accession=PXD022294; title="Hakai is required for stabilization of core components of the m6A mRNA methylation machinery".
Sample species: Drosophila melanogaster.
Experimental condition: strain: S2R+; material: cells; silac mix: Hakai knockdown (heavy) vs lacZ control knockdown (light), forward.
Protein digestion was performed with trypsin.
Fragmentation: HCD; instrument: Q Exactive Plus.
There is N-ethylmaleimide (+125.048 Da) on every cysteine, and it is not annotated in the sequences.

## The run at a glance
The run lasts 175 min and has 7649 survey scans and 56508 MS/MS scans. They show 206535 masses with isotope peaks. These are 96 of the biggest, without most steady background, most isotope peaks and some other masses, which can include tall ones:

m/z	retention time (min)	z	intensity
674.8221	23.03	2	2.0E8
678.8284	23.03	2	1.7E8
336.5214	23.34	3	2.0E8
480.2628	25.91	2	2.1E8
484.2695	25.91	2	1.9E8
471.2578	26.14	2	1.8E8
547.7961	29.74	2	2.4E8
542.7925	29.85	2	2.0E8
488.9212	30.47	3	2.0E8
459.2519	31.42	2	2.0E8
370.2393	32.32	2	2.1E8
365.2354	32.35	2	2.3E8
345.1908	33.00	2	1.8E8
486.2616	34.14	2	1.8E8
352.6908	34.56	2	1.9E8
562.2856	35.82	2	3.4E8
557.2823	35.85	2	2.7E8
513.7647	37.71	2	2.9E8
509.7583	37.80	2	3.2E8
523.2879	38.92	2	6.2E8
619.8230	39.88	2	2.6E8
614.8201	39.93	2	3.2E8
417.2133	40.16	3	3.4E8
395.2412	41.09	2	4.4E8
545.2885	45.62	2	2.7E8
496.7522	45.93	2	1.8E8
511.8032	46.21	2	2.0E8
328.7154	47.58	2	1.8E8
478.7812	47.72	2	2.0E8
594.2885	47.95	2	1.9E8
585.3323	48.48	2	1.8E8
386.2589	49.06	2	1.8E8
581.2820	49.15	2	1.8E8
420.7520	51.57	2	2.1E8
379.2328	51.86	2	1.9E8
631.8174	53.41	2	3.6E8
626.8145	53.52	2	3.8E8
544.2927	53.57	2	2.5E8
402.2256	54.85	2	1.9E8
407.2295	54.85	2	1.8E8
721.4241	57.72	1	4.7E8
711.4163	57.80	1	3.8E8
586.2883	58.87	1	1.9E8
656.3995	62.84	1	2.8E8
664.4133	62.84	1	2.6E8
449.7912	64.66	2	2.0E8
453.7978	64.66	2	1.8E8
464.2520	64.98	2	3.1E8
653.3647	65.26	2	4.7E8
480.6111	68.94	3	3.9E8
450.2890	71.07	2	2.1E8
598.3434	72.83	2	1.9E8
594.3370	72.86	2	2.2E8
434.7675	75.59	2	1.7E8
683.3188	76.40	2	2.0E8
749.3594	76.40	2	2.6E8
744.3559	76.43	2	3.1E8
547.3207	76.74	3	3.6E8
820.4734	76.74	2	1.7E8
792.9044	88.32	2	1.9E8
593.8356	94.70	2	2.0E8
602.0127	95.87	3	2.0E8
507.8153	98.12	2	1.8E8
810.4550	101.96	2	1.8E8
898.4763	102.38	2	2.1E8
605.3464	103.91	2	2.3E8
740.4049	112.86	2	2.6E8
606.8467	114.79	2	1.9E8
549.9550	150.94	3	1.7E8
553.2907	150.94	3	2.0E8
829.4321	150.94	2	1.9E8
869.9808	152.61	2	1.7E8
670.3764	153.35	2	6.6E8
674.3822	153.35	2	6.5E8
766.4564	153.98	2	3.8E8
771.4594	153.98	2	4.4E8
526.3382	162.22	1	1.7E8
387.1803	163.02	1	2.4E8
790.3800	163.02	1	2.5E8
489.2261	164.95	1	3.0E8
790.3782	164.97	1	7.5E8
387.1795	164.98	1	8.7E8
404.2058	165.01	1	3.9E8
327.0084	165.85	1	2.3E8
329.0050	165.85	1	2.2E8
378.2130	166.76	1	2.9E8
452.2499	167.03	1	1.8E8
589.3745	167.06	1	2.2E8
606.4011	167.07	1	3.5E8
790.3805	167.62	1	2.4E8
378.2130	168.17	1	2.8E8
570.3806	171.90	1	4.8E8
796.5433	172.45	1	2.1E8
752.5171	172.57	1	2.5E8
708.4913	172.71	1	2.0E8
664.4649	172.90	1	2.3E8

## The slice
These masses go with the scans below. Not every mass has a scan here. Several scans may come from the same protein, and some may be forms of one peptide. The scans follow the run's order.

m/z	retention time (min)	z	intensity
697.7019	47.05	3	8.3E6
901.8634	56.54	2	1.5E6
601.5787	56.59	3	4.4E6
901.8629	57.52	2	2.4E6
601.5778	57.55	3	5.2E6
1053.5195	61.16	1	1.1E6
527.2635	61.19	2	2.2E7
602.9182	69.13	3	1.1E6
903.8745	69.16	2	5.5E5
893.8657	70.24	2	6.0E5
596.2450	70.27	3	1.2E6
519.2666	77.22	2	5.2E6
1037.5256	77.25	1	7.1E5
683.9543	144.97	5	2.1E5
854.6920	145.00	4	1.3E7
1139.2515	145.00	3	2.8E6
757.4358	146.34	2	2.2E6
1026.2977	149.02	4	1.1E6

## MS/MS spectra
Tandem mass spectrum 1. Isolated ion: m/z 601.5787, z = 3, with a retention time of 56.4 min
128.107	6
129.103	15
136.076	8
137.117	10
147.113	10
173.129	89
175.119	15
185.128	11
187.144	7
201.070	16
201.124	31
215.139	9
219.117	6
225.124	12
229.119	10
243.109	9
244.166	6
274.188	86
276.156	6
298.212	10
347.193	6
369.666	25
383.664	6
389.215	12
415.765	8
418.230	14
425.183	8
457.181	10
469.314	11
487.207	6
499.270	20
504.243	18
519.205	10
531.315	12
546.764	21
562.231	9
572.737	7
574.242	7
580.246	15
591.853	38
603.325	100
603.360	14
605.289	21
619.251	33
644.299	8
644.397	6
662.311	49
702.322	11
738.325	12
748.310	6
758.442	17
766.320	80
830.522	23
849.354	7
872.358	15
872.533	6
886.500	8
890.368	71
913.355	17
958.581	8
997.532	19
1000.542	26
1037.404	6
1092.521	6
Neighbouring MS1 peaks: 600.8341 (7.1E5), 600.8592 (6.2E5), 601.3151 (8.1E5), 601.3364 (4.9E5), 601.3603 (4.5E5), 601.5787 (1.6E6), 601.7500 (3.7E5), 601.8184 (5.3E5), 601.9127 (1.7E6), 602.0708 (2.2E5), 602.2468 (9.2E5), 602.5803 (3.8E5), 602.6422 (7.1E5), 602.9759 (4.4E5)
Annotation: 175.119: y1, 274.188: y2, 389.215: y3, 504.243: y4, 605.289: y5, 662.311: y6, 890.368: y7, 1037.404: y8, 519.205: y8²⁺, 562.231: b4, 619.251: b5, 766.320: b6, 383.664: b6²⁺, 913.355: b7, 457.181: b7²⁺, 644.299: y6-H2O, 872.358: y7-H2O, 487.207: y8-CH4SO²⁺, 702.322: b6-CH4SO, 748.310: b6-H2O, 849.354: b7-CH4SO, 738.325: a6, 580.246: precursor-CH4SO³⁺
Ranking: {"M[+15.9949]REEGFM[+15.9949]CGTDDVR": "very high, 99%"}
Source protein: IGF-II mRNA-binding protein, isoform K (Imp, Q0KHU2)

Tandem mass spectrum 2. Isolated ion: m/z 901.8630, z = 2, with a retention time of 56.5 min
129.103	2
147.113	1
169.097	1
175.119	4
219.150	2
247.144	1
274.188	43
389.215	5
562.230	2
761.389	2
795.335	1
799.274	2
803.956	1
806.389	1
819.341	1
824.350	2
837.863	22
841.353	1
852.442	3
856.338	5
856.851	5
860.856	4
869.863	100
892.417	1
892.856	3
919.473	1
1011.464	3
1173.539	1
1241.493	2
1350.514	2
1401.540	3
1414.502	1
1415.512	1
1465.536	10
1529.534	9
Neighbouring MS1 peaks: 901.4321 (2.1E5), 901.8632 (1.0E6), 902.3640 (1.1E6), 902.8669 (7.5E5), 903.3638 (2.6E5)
Same neutral mass as scan 1, at another charge and at about the same time. Recurring here: that scan's b4, y1, y2 and y3.
Annotation: 175.119: y1, 274.188: y2, 389.215: y3, 1241.493: y10, 562.230: b4, 1414.502: b11, 1529.534: b12, 819.341: y13-H2O²⁺, 1350.514: b11-CH4SO, 1465.536: b12-CH4SO, 869.863: precursor-CH4SO²⁺, 892.856: precursor-H2O²⁺, 1415.512: b11+i
Ranking: {"M[+15.9949]REEGFM[+15.9949]CGTDDVR": "high, 90%"}
Source protein: IGF-II mRNA-binding protein, isoform K (Imp, Q0KHU2)

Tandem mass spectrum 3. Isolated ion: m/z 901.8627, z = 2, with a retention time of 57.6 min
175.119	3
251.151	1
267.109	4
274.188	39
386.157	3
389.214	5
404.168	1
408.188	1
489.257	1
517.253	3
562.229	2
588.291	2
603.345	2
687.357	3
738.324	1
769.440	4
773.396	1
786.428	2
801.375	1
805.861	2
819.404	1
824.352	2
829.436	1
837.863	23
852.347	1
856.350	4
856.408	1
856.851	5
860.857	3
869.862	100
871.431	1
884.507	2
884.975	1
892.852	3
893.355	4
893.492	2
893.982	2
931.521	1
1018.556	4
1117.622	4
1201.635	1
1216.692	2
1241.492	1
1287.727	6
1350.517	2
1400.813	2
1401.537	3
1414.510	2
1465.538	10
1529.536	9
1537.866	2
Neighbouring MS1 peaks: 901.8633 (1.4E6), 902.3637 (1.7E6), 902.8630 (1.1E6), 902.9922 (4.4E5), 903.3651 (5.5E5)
Same precursor as scan 2. Recurring here: scan 2's b4, b11, b12, y1, y2, y3 and y10.
Annotation: 175.119: y1, 274.188: y2, 389.214: y3, 1241.492: y10, 562.229: b4, 1414.510: b11, 1529.536: b12, 1350.517: b11-CH4SO, 1465.538: b12-CH4SO, 869.862: precursor-CH4SO²⁺, 892.852: precursor-H2O²⁺, 893.355: precursor-NH3²⁺
Ranking: {"M[+15.9949]REEGFM[+15.9949]CGTDDVR": "high, 90%"}
Source protein: IGF-II mRNA-binding protein, isoform K (Imp, Q0KHU2)

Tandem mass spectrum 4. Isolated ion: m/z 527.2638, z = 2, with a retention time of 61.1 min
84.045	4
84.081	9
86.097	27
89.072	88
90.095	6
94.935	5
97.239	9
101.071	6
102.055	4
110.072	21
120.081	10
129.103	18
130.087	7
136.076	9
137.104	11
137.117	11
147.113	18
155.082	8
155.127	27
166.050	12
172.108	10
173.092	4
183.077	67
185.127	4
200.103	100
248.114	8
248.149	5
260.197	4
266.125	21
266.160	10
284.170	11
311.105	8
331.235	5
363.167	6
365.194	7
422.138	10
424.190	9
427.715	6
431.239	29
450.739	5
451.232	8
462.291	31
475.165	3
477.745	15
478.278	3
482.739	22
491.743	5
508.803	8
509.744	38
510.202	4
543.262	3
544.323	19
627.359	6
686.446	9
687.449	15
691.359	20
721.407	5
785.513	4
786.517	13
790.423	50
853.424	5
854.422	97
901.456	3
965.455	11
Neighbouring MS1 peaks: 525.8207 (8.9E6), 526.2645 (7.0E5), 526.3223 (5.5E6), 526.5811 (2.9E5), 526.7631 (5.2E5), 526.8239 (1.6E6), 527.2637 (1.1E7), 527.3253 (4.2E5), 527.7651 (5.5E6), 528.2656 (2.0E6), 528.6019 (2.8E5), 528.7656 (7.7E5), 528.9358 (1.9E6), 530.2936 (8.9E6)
Annotation: 155.127: y1, 284.170: y2, 431.239: y3, 544.323: y4, 691.359: y5, 854.422: y6, 427.715: y6²⁺, 491.743: y7²⁺, 200.103: b2, 363.167: b3, 510.202: b4, 137.117: y1-H2O, 266.160: y2-H2O, 627.359: y5-CH4SO, 790.423: y6-CH4SO, 965.455: y7-NH3, 482.739: y7-H2O²⁺, 183.077: b2-NH3, 172.108: a2, 311.105: int YM[+15.9949], 424.190: int YM[+15.9949]I, 84.045: Imm-E-H2O, 86.097: Imm-L/I, 101.071: Imm-Q, 102.055: Imm-E, 120.081: Imm-F, 136.076: Imm-Y
Ranking: {"AQYM[+15.9949]IFEK[+8.0142]": "very high, 99%"}
Source protein: IGF-II mRNA-binding protein, isoform K (Imp, Q0KHU2)

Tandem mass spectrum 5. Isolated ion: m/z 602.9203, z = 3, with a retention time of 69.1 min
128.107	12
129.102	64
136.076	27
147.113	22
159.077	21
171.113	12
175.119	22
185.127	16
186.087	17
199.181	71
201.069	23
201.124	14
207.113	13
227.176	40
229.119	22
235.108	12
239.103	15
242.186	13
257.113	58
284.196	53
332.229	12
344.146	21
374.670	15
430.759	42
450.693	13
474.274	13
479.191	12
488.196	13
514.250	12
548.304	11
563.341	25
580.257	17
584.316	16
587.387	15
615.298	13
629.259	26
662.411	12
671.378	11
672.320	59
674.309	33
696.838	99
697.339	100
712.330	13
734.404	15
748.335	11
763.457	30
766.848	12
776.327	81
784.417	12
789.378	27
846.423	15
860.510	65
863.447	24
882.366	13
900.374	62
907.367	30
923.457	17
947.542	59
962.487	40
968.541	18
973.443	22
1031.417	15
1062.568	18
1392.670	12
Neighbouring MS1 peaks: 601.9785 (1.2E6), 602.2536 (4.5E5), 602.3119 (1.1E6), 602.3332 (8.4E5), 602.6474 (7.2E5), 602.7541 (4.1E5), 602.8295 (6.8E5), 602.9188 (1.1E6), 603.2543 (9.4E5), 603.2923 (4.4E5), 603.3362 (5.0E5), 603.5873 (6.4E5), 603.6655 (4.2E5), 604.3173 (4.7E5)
Annotation: 185.127: y1, 284.196: y2, 514.250: y4, 615.298: y5, 672.320: y6, 900.374: y7, 450.693: y7²⁺, 1031.417: y8, 629.259: b5, 776.327: b6, 907.367: b7, 882.366: y7-H2O, 712.330: b6-CH4SO, 748.335: a6
Ranking: {"M[+15.9949]R[+10.0083]EEGFMCGTDDVR[+10.0083]": "very high, 99%"}
Source protein: IGF-II mRNA-binding protein, isoform K (Imp, Q0KHU2)

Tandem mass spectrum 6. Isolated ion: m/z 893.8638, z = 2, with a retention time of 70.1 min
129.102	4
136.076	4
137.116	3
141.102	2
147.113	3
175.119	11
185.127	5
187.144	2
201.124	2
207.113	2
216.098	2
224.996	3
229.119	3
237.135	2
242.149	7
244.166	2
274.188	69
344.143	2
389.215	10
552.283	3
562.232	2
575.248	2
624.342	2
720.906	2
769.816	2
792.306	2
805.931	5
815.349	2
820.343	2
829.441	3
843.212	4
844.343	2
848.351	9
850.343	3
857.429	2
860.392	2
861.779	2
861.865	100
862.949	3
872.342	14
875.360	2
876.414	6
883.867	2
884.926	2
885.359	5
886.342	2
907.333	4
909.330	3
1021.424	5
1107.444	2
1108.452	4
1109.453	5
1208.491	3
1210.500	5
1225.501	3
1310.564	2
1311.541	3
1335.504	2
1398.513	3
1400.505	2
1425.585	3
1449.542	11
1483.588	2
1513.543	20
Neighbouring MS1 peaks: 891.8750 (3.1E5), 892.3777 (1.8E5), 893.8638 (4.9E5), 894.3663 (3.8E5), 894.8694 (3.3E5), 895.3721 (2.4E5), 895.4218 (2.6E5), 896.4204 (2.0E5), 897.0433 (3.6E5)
Compared with scan 3, the neutral mass is about 16.00 Da lighter. Recurring here: that scan's b4, y1, y2 and y3. Moved by the same mass: that scan's b11 to 1398.513, b12 to 1513.543, y10 to 1225.501.
Annotation: 175.119: y1, 274.188: y2, 389.215: y3, 1225.501: y10, 1483.588: y12, 820.343: y13²⁺, 562.232: b4, 1398.513: b11, 1513.543: b12, 1449.542: b12-CH4SO, 861.865: precursor-CH4SO²⁺, 885.359: precursor-NH3²⁺
Ranking: {"M[+15.9949]REEGFMCGTDDVR": "very high, 99%"}
Source protein: IGF-II mRNA-binding protein, isoform K (Imp, Q0KHU2)

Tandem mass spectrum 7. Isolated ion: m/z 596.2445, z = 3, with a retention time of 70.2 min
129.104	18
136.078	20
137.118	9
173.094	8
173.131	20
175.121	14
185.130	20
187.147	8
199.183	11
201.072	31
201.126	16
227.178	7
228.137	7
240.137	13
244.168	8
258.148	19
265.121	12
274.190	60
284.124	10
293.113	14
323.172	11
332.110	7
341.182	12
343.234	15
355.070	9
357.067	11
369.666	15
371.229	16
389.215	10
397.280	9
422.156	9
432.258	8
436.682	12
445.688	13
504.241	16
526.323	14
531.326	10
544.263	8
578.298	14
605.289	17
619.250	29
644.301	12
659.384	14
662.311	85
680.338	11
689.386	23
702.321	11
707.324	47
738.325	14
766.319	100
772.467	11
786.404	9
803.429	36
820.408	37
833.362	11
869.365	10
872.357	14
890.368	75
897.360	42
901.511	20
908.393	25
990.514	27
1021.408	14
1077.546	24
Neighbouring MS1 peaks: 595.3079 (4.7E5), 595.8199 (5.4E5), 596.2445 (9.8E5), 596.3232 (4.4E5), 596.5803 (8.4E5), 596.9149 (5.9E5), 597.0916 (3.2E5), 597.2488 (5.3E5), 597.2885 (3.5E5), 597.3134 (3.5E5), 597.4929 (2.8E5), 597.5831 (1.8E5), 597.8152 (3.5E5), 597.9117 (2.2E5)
The same neutral mass as scan 6, in a different charge state and at about the same time. Shared peaks include scan 6's y1, y2 and y3.
Annotation: 175.121: y1, 274.190: y2, 389.215: y3, 504.241: y4, 605.289: y5, 662.311: y6, 890.368: y7, 445.688: y7²⁺, 1021.408: y8, 619.250: b5, 766.319: b6, 897.360: b7, 644.301: y6-H2O, 872.357: y7-H2O, 436.682: y7-H2O²⁺, 702.321: b6-CH4SO, 833.362: b7-CH4SO, 738.325: a6, 869.365: a7, 332.110: int TDD
Ranking: {"M[+15.9949]REEGFMCGTDDVR": "very high, 99%"}
Source protein: IGF-II mRNA-binding protein, isoform K (Imp, Q0KHU2)

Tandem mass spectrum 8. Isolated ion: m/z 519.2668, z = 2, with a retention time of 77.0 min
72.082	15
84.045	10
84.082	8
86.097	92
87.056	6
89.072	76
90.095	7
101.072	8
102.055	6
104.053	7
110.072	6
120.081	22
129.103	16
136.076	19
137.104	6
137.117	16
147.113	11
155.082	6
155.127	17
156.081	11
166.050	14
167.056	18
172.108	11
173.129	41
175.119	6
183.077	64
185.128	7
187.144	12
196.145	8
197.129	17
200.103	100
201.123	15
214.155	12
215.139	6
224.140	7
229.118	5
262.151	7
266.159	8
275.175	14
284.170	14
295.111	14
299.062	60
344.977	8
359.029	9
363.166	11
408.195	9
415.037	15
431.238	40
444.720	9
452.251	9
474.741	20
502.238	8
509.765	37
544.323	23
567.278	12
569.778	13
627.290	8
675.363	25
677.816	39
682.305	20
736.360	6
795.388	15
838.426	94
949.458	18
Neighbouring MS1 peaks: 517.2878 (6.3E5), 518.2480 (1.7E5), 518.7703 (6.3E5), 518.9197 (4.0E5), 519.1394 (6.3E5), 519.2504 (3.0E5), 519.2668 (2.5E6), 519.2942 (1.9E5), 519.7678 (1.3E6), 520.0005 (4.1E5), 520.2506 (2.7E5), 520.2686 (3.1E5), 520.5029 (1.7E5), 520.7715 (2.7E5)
Against scan 4, the neutral mass is about 15.99 Da lighter. Shared peaks include scan 4's b2, b3, y1, y2, y3 and y4. Shifted by that mass: scan 4's y5 to 675.363, y6 to 838.426.
Annotation: 155.127: y1, 284.170: y2, 431.238: y3, 544.323: y4, 675.363: y5, 838.426: y6, 200.103: b2, 363.166: b3, 137.117: y1-H2O, 266.159: y2-H2O, 949.458: y7-NH3, 474.741: y7-H2O²⁺, 183.077: b2-NH3, 172.108: a2, 295.111: int YM, 408.195: int YMI, 84.045: Imm-E-H2O, 86.097: Imm-L/I, 101.072: Imm-Q, 102.055: Imm-E, 104.053: Imm-M, 120.081: Imm-F, 136.076: Imm-Y
Ranking: {"AQYMIFEK[+8.0142]": "very high, 99%"}
Source protein: IGF-II mRNA-binding protein, isoform K (Imp, Q0KHU2)

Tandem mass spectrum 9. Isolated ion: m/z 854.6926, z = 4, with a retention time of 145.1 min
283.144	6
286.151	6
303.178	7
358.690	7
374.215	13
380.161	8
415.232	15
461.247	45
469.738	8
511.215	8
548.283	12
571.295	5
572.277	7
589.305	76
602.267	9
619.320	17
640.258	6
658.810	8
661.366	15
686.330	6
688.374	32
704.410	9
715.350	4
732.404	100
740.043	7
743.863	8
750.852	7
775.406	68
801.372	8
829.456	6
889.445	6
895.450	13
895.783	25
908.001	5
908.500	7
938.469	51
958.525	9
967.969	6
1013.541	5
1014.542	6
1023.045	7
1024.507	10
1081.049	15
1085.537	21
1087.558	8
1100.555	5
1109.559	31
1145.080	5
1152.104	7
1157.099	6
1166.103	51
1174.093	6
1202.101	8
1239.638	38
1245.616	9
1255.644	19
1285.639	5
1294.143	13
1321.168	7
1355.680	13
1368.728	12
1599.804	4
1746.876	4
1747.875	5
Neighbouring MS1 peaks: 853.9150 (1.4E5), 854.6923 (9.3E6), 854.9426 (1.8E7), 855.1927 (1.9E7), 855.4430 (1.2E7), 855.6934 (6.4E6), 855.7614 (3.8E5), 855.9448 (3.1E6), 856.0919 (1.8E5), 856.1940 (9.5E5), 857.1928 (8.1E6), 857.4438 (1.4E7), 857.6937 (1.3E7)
Annotation: 303.178: y2, 374.215: y3, 461.247: y4, 589.305: y5, 688.374: y6, 775.406: y7, 938.469: y8, 469.738: y8²⁺, 1085.537: y9, 1255.644: y11, 1368.728: y12, 908.001: y16²⁺, 958.525: y17²⁺, 1023.045: y18²⁺, 1087.558: y19²⁺, 1145.080: y20²⁺, 1202.101: y22²⁺, 1245.616: y23²⁺, 1294.143: y24²⁺, 895.450: y25³⁺, 548.283: b5, 661.366: b6, 732.404: b7, 829.456: b8, 415.232: b8²⁺, 1013.541: b10, 686.330: b14²⁺, 750.852: b15²⁺, 801.372: b16²⁺, 967.969: b19²⁺, 1024.507: b20²⁺, 1081.049: b21²⁺, 1109.559: b22²⁺, 740.043: b22³⁺, 1166.103: b23²⁺, 1239.638: b24²⁺, 1321.168: b25²⁺, 286.151: y2-NH3, 571.295: y5-H2O, 572.277: y5-NH3, 619.320: y11-H2O²⁺, 1285.639: y24-NH3²⁺, 908.500: b9-H2O, 1100.555: b22-H2O²⁺, 1157.099: b23-H2O²⁺, 1355.680: b26-H2O²⁺, 704.410: a7, 511.215: int PPSGGD, 895.783: y25³⁺+i, 1014.542: b10+i
Ranking: {"LPEHALAPPSGGDEETPVHIIGLFYSVQSAQR": "very high, 99%"}
Source protein: IGF-II mRNA-binding protein, isoform K (Imp, Q0KHU2)

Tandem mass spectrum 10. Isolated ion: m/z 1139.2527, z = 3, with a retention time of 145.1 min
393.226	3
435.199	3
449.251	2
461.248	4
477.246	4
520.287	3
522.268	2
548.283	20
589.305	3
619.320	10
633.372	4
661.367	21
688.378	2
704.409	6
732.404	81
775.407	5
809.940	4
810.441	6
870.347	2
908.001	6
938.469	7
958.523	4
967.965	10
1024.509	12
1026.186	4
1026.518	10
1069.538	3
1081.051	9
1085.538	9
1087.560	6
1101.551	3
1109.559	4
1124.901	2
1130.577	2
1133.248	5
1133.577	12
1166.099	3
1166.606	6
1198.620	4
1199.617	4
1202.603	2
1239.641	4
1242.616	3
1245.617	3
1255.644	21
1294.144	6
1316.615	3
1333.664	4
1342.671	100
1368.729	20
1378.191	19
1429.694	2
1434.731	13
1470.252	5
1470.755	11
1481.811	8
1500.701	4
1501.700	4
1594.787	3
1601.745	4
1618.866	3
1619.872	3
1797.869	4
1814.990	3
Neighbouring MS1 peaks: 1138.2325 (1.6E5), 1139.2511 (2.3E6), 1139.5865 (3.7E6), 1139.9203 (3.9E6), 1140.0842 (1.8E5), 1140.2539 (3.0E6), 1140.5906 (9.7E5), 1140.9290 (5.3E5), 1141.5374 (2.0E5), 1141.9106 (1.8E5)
The same neutral mass as scan 9, at another charge and at about the same time. Recurring here: that scan's y9, y11, y12, y16²⁺, y17²⁺, y19²⁺, y23²⁺ and y24²⁺.
Annotation: 461.248: y4, 589.305: y5, 688.378: y6, 775.407: y7, 938.469: y8, 1085.538: y9, 1198.620: y10, 1255.644: y11, 1368.729: y12, 1481.811: y13, 1618.866: y14, 809.940: y14²⁺, 1814.990: y16, 908.001: y16²⁺, 958.523: y17²⁺, 1087.560: y19²⁺, 1245.617: y23²⁺, 1294.144: y24²⁺, 1342.671: y25²⁺, 1378.191: y26²⁺, 1434.731: y27²⁺, 1470.252: y28²⁺, 1026.186: y29³⁺, 1101.551: y31³⁺, 477.246: b4, 548.283: b5, 661.367: b6, 732.404: b7, 1242.616: b13, 1500.701: b15, 1601.745: b16, 1797.869: b18, 967.965: b19²⁺, 1024.509: b20²⁺, 1081.051: b21²⁺, 1109.559: b22²⁺, 1166.099: b23²⁺, 1239.641: b24²⁺, 619.320: y11-H2O²⁺, 1333.664: y25-H2O²⁺, 1594.787: y30-NH3²⁺, 449.251: a4, 520.287: a5, 633.372: a6, 704.409: a7, 1133.248: precursor-H2O³⁺, 1133.577: precursor-NH3³⁺, 393.226: int HALA, 435.199: int PEHA, 810.441: y14²⁺+i, 1026.518: y29³⁺+i, 1166.606: b23²⁺+i, 1199.617: y10+i, 1470.755: y28²⁺+i, 1501.700: b15+i, 1619.872: y14+i
Ranking: {"LPEHALAPPSGGDEETPVHIIGLFYSVQSAQR": "very high, 99%"}
Source protein: IGF-II mRNA-binding protein, isoform K (Imp, Q0KHU2)

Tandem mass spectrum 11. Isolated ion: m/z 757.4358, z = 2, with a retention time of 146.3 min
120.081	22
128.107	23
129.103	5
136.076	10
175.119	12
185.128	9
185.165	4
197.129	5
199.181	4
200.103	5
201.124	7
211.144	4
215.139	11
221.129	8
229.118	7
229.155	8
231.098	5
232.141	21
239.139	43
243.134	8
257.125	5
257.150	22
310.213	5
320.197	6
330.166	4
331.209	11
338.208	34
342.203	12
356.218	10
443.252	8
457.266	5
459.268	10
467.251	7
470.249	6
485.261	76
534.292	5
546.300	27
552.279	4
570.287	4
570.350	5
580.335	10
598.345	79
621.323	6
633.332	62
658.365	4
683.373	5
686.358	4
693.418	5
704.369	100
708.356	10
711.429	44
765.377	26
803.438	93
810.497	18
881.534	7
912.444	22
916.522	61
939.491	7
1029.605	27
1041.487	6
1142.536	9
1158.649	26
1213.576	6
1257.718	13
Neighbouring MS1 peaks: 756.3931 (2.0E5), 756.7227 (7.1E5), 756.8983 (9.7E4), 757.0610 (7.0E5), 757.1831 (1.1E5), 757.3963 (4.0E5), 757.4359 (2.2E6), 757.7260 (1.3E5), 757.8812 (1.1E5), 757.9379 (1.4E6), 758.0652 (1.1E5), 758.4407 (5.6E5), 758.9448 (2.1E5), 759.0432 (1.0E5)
Annotation: 175.119: y1, 232.141: y2, 331.209: y3, 459.268: y4, 546.300: y5, 633.332: y6, 704.369: y7, 803.438: y8, 916.522: y9, 1029.605: y10, 1158.649: y11, 1257.718: y12, 257.150: b2, 356.218: b3, 485.261: b4, 598.345: b5, 711.429: b6, 810.497: b7, 881.534: b8, 686.358: y7-H2O, 239.139: b2-H2O, 338.208: b3-H2O, 467.251: b4-H2O, 580.335: b5-H2O, 693.418: b6-H2O, 128.107: a1, 229.155: a2, 457.266: a4, 570.350: a5, 201.124: int TV, 215.139: int EL-CO, 229.118: int VE, 243.134: int EL, 330.166: int TVE, 342.203: int VEL, 443.252: int TVEL
Ranking: {"[+42.0106]-LTVELLVASSQVGR": "moderate, 75%"}
Source protein: IGF-II mRNA-binding protein, isoform K (Imp, Q0KHU2), if the peptide is right

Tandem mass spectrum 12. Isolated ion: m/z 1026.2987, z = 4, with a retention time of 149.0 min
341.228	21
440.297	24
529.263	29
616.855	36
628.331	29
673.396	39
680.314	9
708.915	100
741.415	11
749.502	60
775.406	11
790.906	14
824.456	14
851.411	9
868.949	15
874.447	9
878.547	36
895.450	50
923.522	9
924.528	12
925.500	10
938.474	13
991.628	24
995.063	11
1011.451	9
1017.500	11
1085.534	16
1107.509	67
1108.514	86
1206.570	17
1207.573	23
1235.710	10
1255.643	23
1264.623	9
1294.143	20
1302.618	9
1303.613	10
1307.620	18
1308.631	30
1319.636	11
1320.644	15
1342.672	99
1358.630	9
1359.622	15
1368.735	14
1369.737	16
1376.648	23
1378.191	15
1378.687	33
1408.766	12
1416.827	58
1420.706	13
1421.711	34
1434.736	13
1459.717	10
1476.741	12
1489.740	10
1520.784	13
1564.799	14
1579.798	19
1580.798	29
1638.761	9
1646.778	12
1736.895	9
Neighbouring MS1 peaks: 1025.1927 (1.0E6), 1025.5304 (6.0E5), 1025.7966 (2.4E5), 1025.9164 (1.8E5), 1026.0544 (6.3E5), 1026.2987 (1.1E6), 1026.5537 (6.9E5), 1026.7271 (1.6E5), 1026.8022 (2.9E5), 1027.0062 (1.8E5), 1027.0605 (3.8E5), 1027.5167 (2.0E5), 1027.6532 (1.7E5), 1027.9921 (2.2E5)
Annotation: 775.406: y7, 938.474: y8, 1085.534: y9, 1255.643: y11, 628.331: y11²⁺, 1368.735: y12, 741.415: y13²⁺, 1294.143: y24²⁺, 1342.672: y25²⁺, 895.450: y25³⁺, 1378.191: y26²⁺, 1434.736: y27²⁺, 616.855: b12²⁺, 673.396: b13²⁺, 1416.827: b14, 708.915: b14²⁺, 878.547: b9-NH3, 1369.737: y12+i, 1378.687: y26²⁺+i
Ranking: {"VTGSVIKLPEHALAPPSGGDEETPVHIIGLFYSVQSAQR selected as M+2": "high, 90%"}
Source protein: IGF-II mRNA-binding protein, isoform K (Imp, Q0KHU2)

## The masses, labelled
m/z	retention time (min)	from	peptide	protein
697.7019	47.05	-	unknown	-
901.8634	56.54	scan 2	M[+15.9949]REEGFM[+15.9949]CGTDDVR	Imp
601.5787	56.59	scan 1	M[+15.9949]REEGFM[+15.9949]CGTDDVR	Imp
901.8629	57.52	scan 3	M[+15.9949]REEGFM[+15.9949]CGTDDVR	Imp
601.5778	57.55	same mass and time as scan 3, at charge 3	M[+15.9949]REEGFM[+15.9949]CGTDDVR	Imp
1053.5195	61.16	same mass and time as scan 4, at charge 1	AQYM[+15.9949]IFEK[+8.0142]	Imp
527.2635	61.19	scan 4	AQYM[+15.9949]IFEK[+8.0142]	Imp
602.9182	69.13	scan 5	M[+15.9949]R[+10.0083]EEGFMCGTDDVR[+10.0083]	Imp
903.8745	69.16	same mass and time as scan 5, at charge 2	M[+15.9949]R[+10.0083]EEGFMCGTDDVR[+10.0083]	Imp
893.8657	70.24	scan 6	M[+15.9949]REEGFMCGTDDVR	Imp
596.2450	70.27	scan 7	M[+15.9949]REEGFMCGTDDVR	Imp
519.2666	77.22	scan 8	AQYMIFEK[+8.0142]	Imp
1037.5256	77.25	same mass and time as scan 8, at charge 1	AQYMIFEK[+8.0142]	Imp
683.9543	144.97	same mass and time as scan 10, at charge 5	LPEHALAPPSGGDEETPVHIIGLFYSVQSAQR	Imp
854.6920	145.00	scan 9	LPEHALAPPSGGDEETPVHIIGLFYSVQSAQR	Imp
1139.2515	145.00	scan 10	LPEHALAPPSGGDEETPVHIIGLFYSVQSAQR	Imp
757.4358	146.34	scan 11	[+42.0106]-LTVELLVASSQVGR (uncertain)	Imp, if the peptide is right
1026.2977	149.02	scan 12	VTGSVIKLPEHALAPPSGGDEETPVHIIGLFYSVQSAQR selected as M+2	Imp

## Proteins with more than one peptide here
- Scans 1, 2, 3, 4, 5, 6, 7, 8, 9, 10 and 12: 4 peptides of IGF-II mRNA-binding protein, isoform K (Imp, Q0KHU2). These scans cover residues 425-446 and 475-513 of its 631 residues. Scan 11 may belong here too.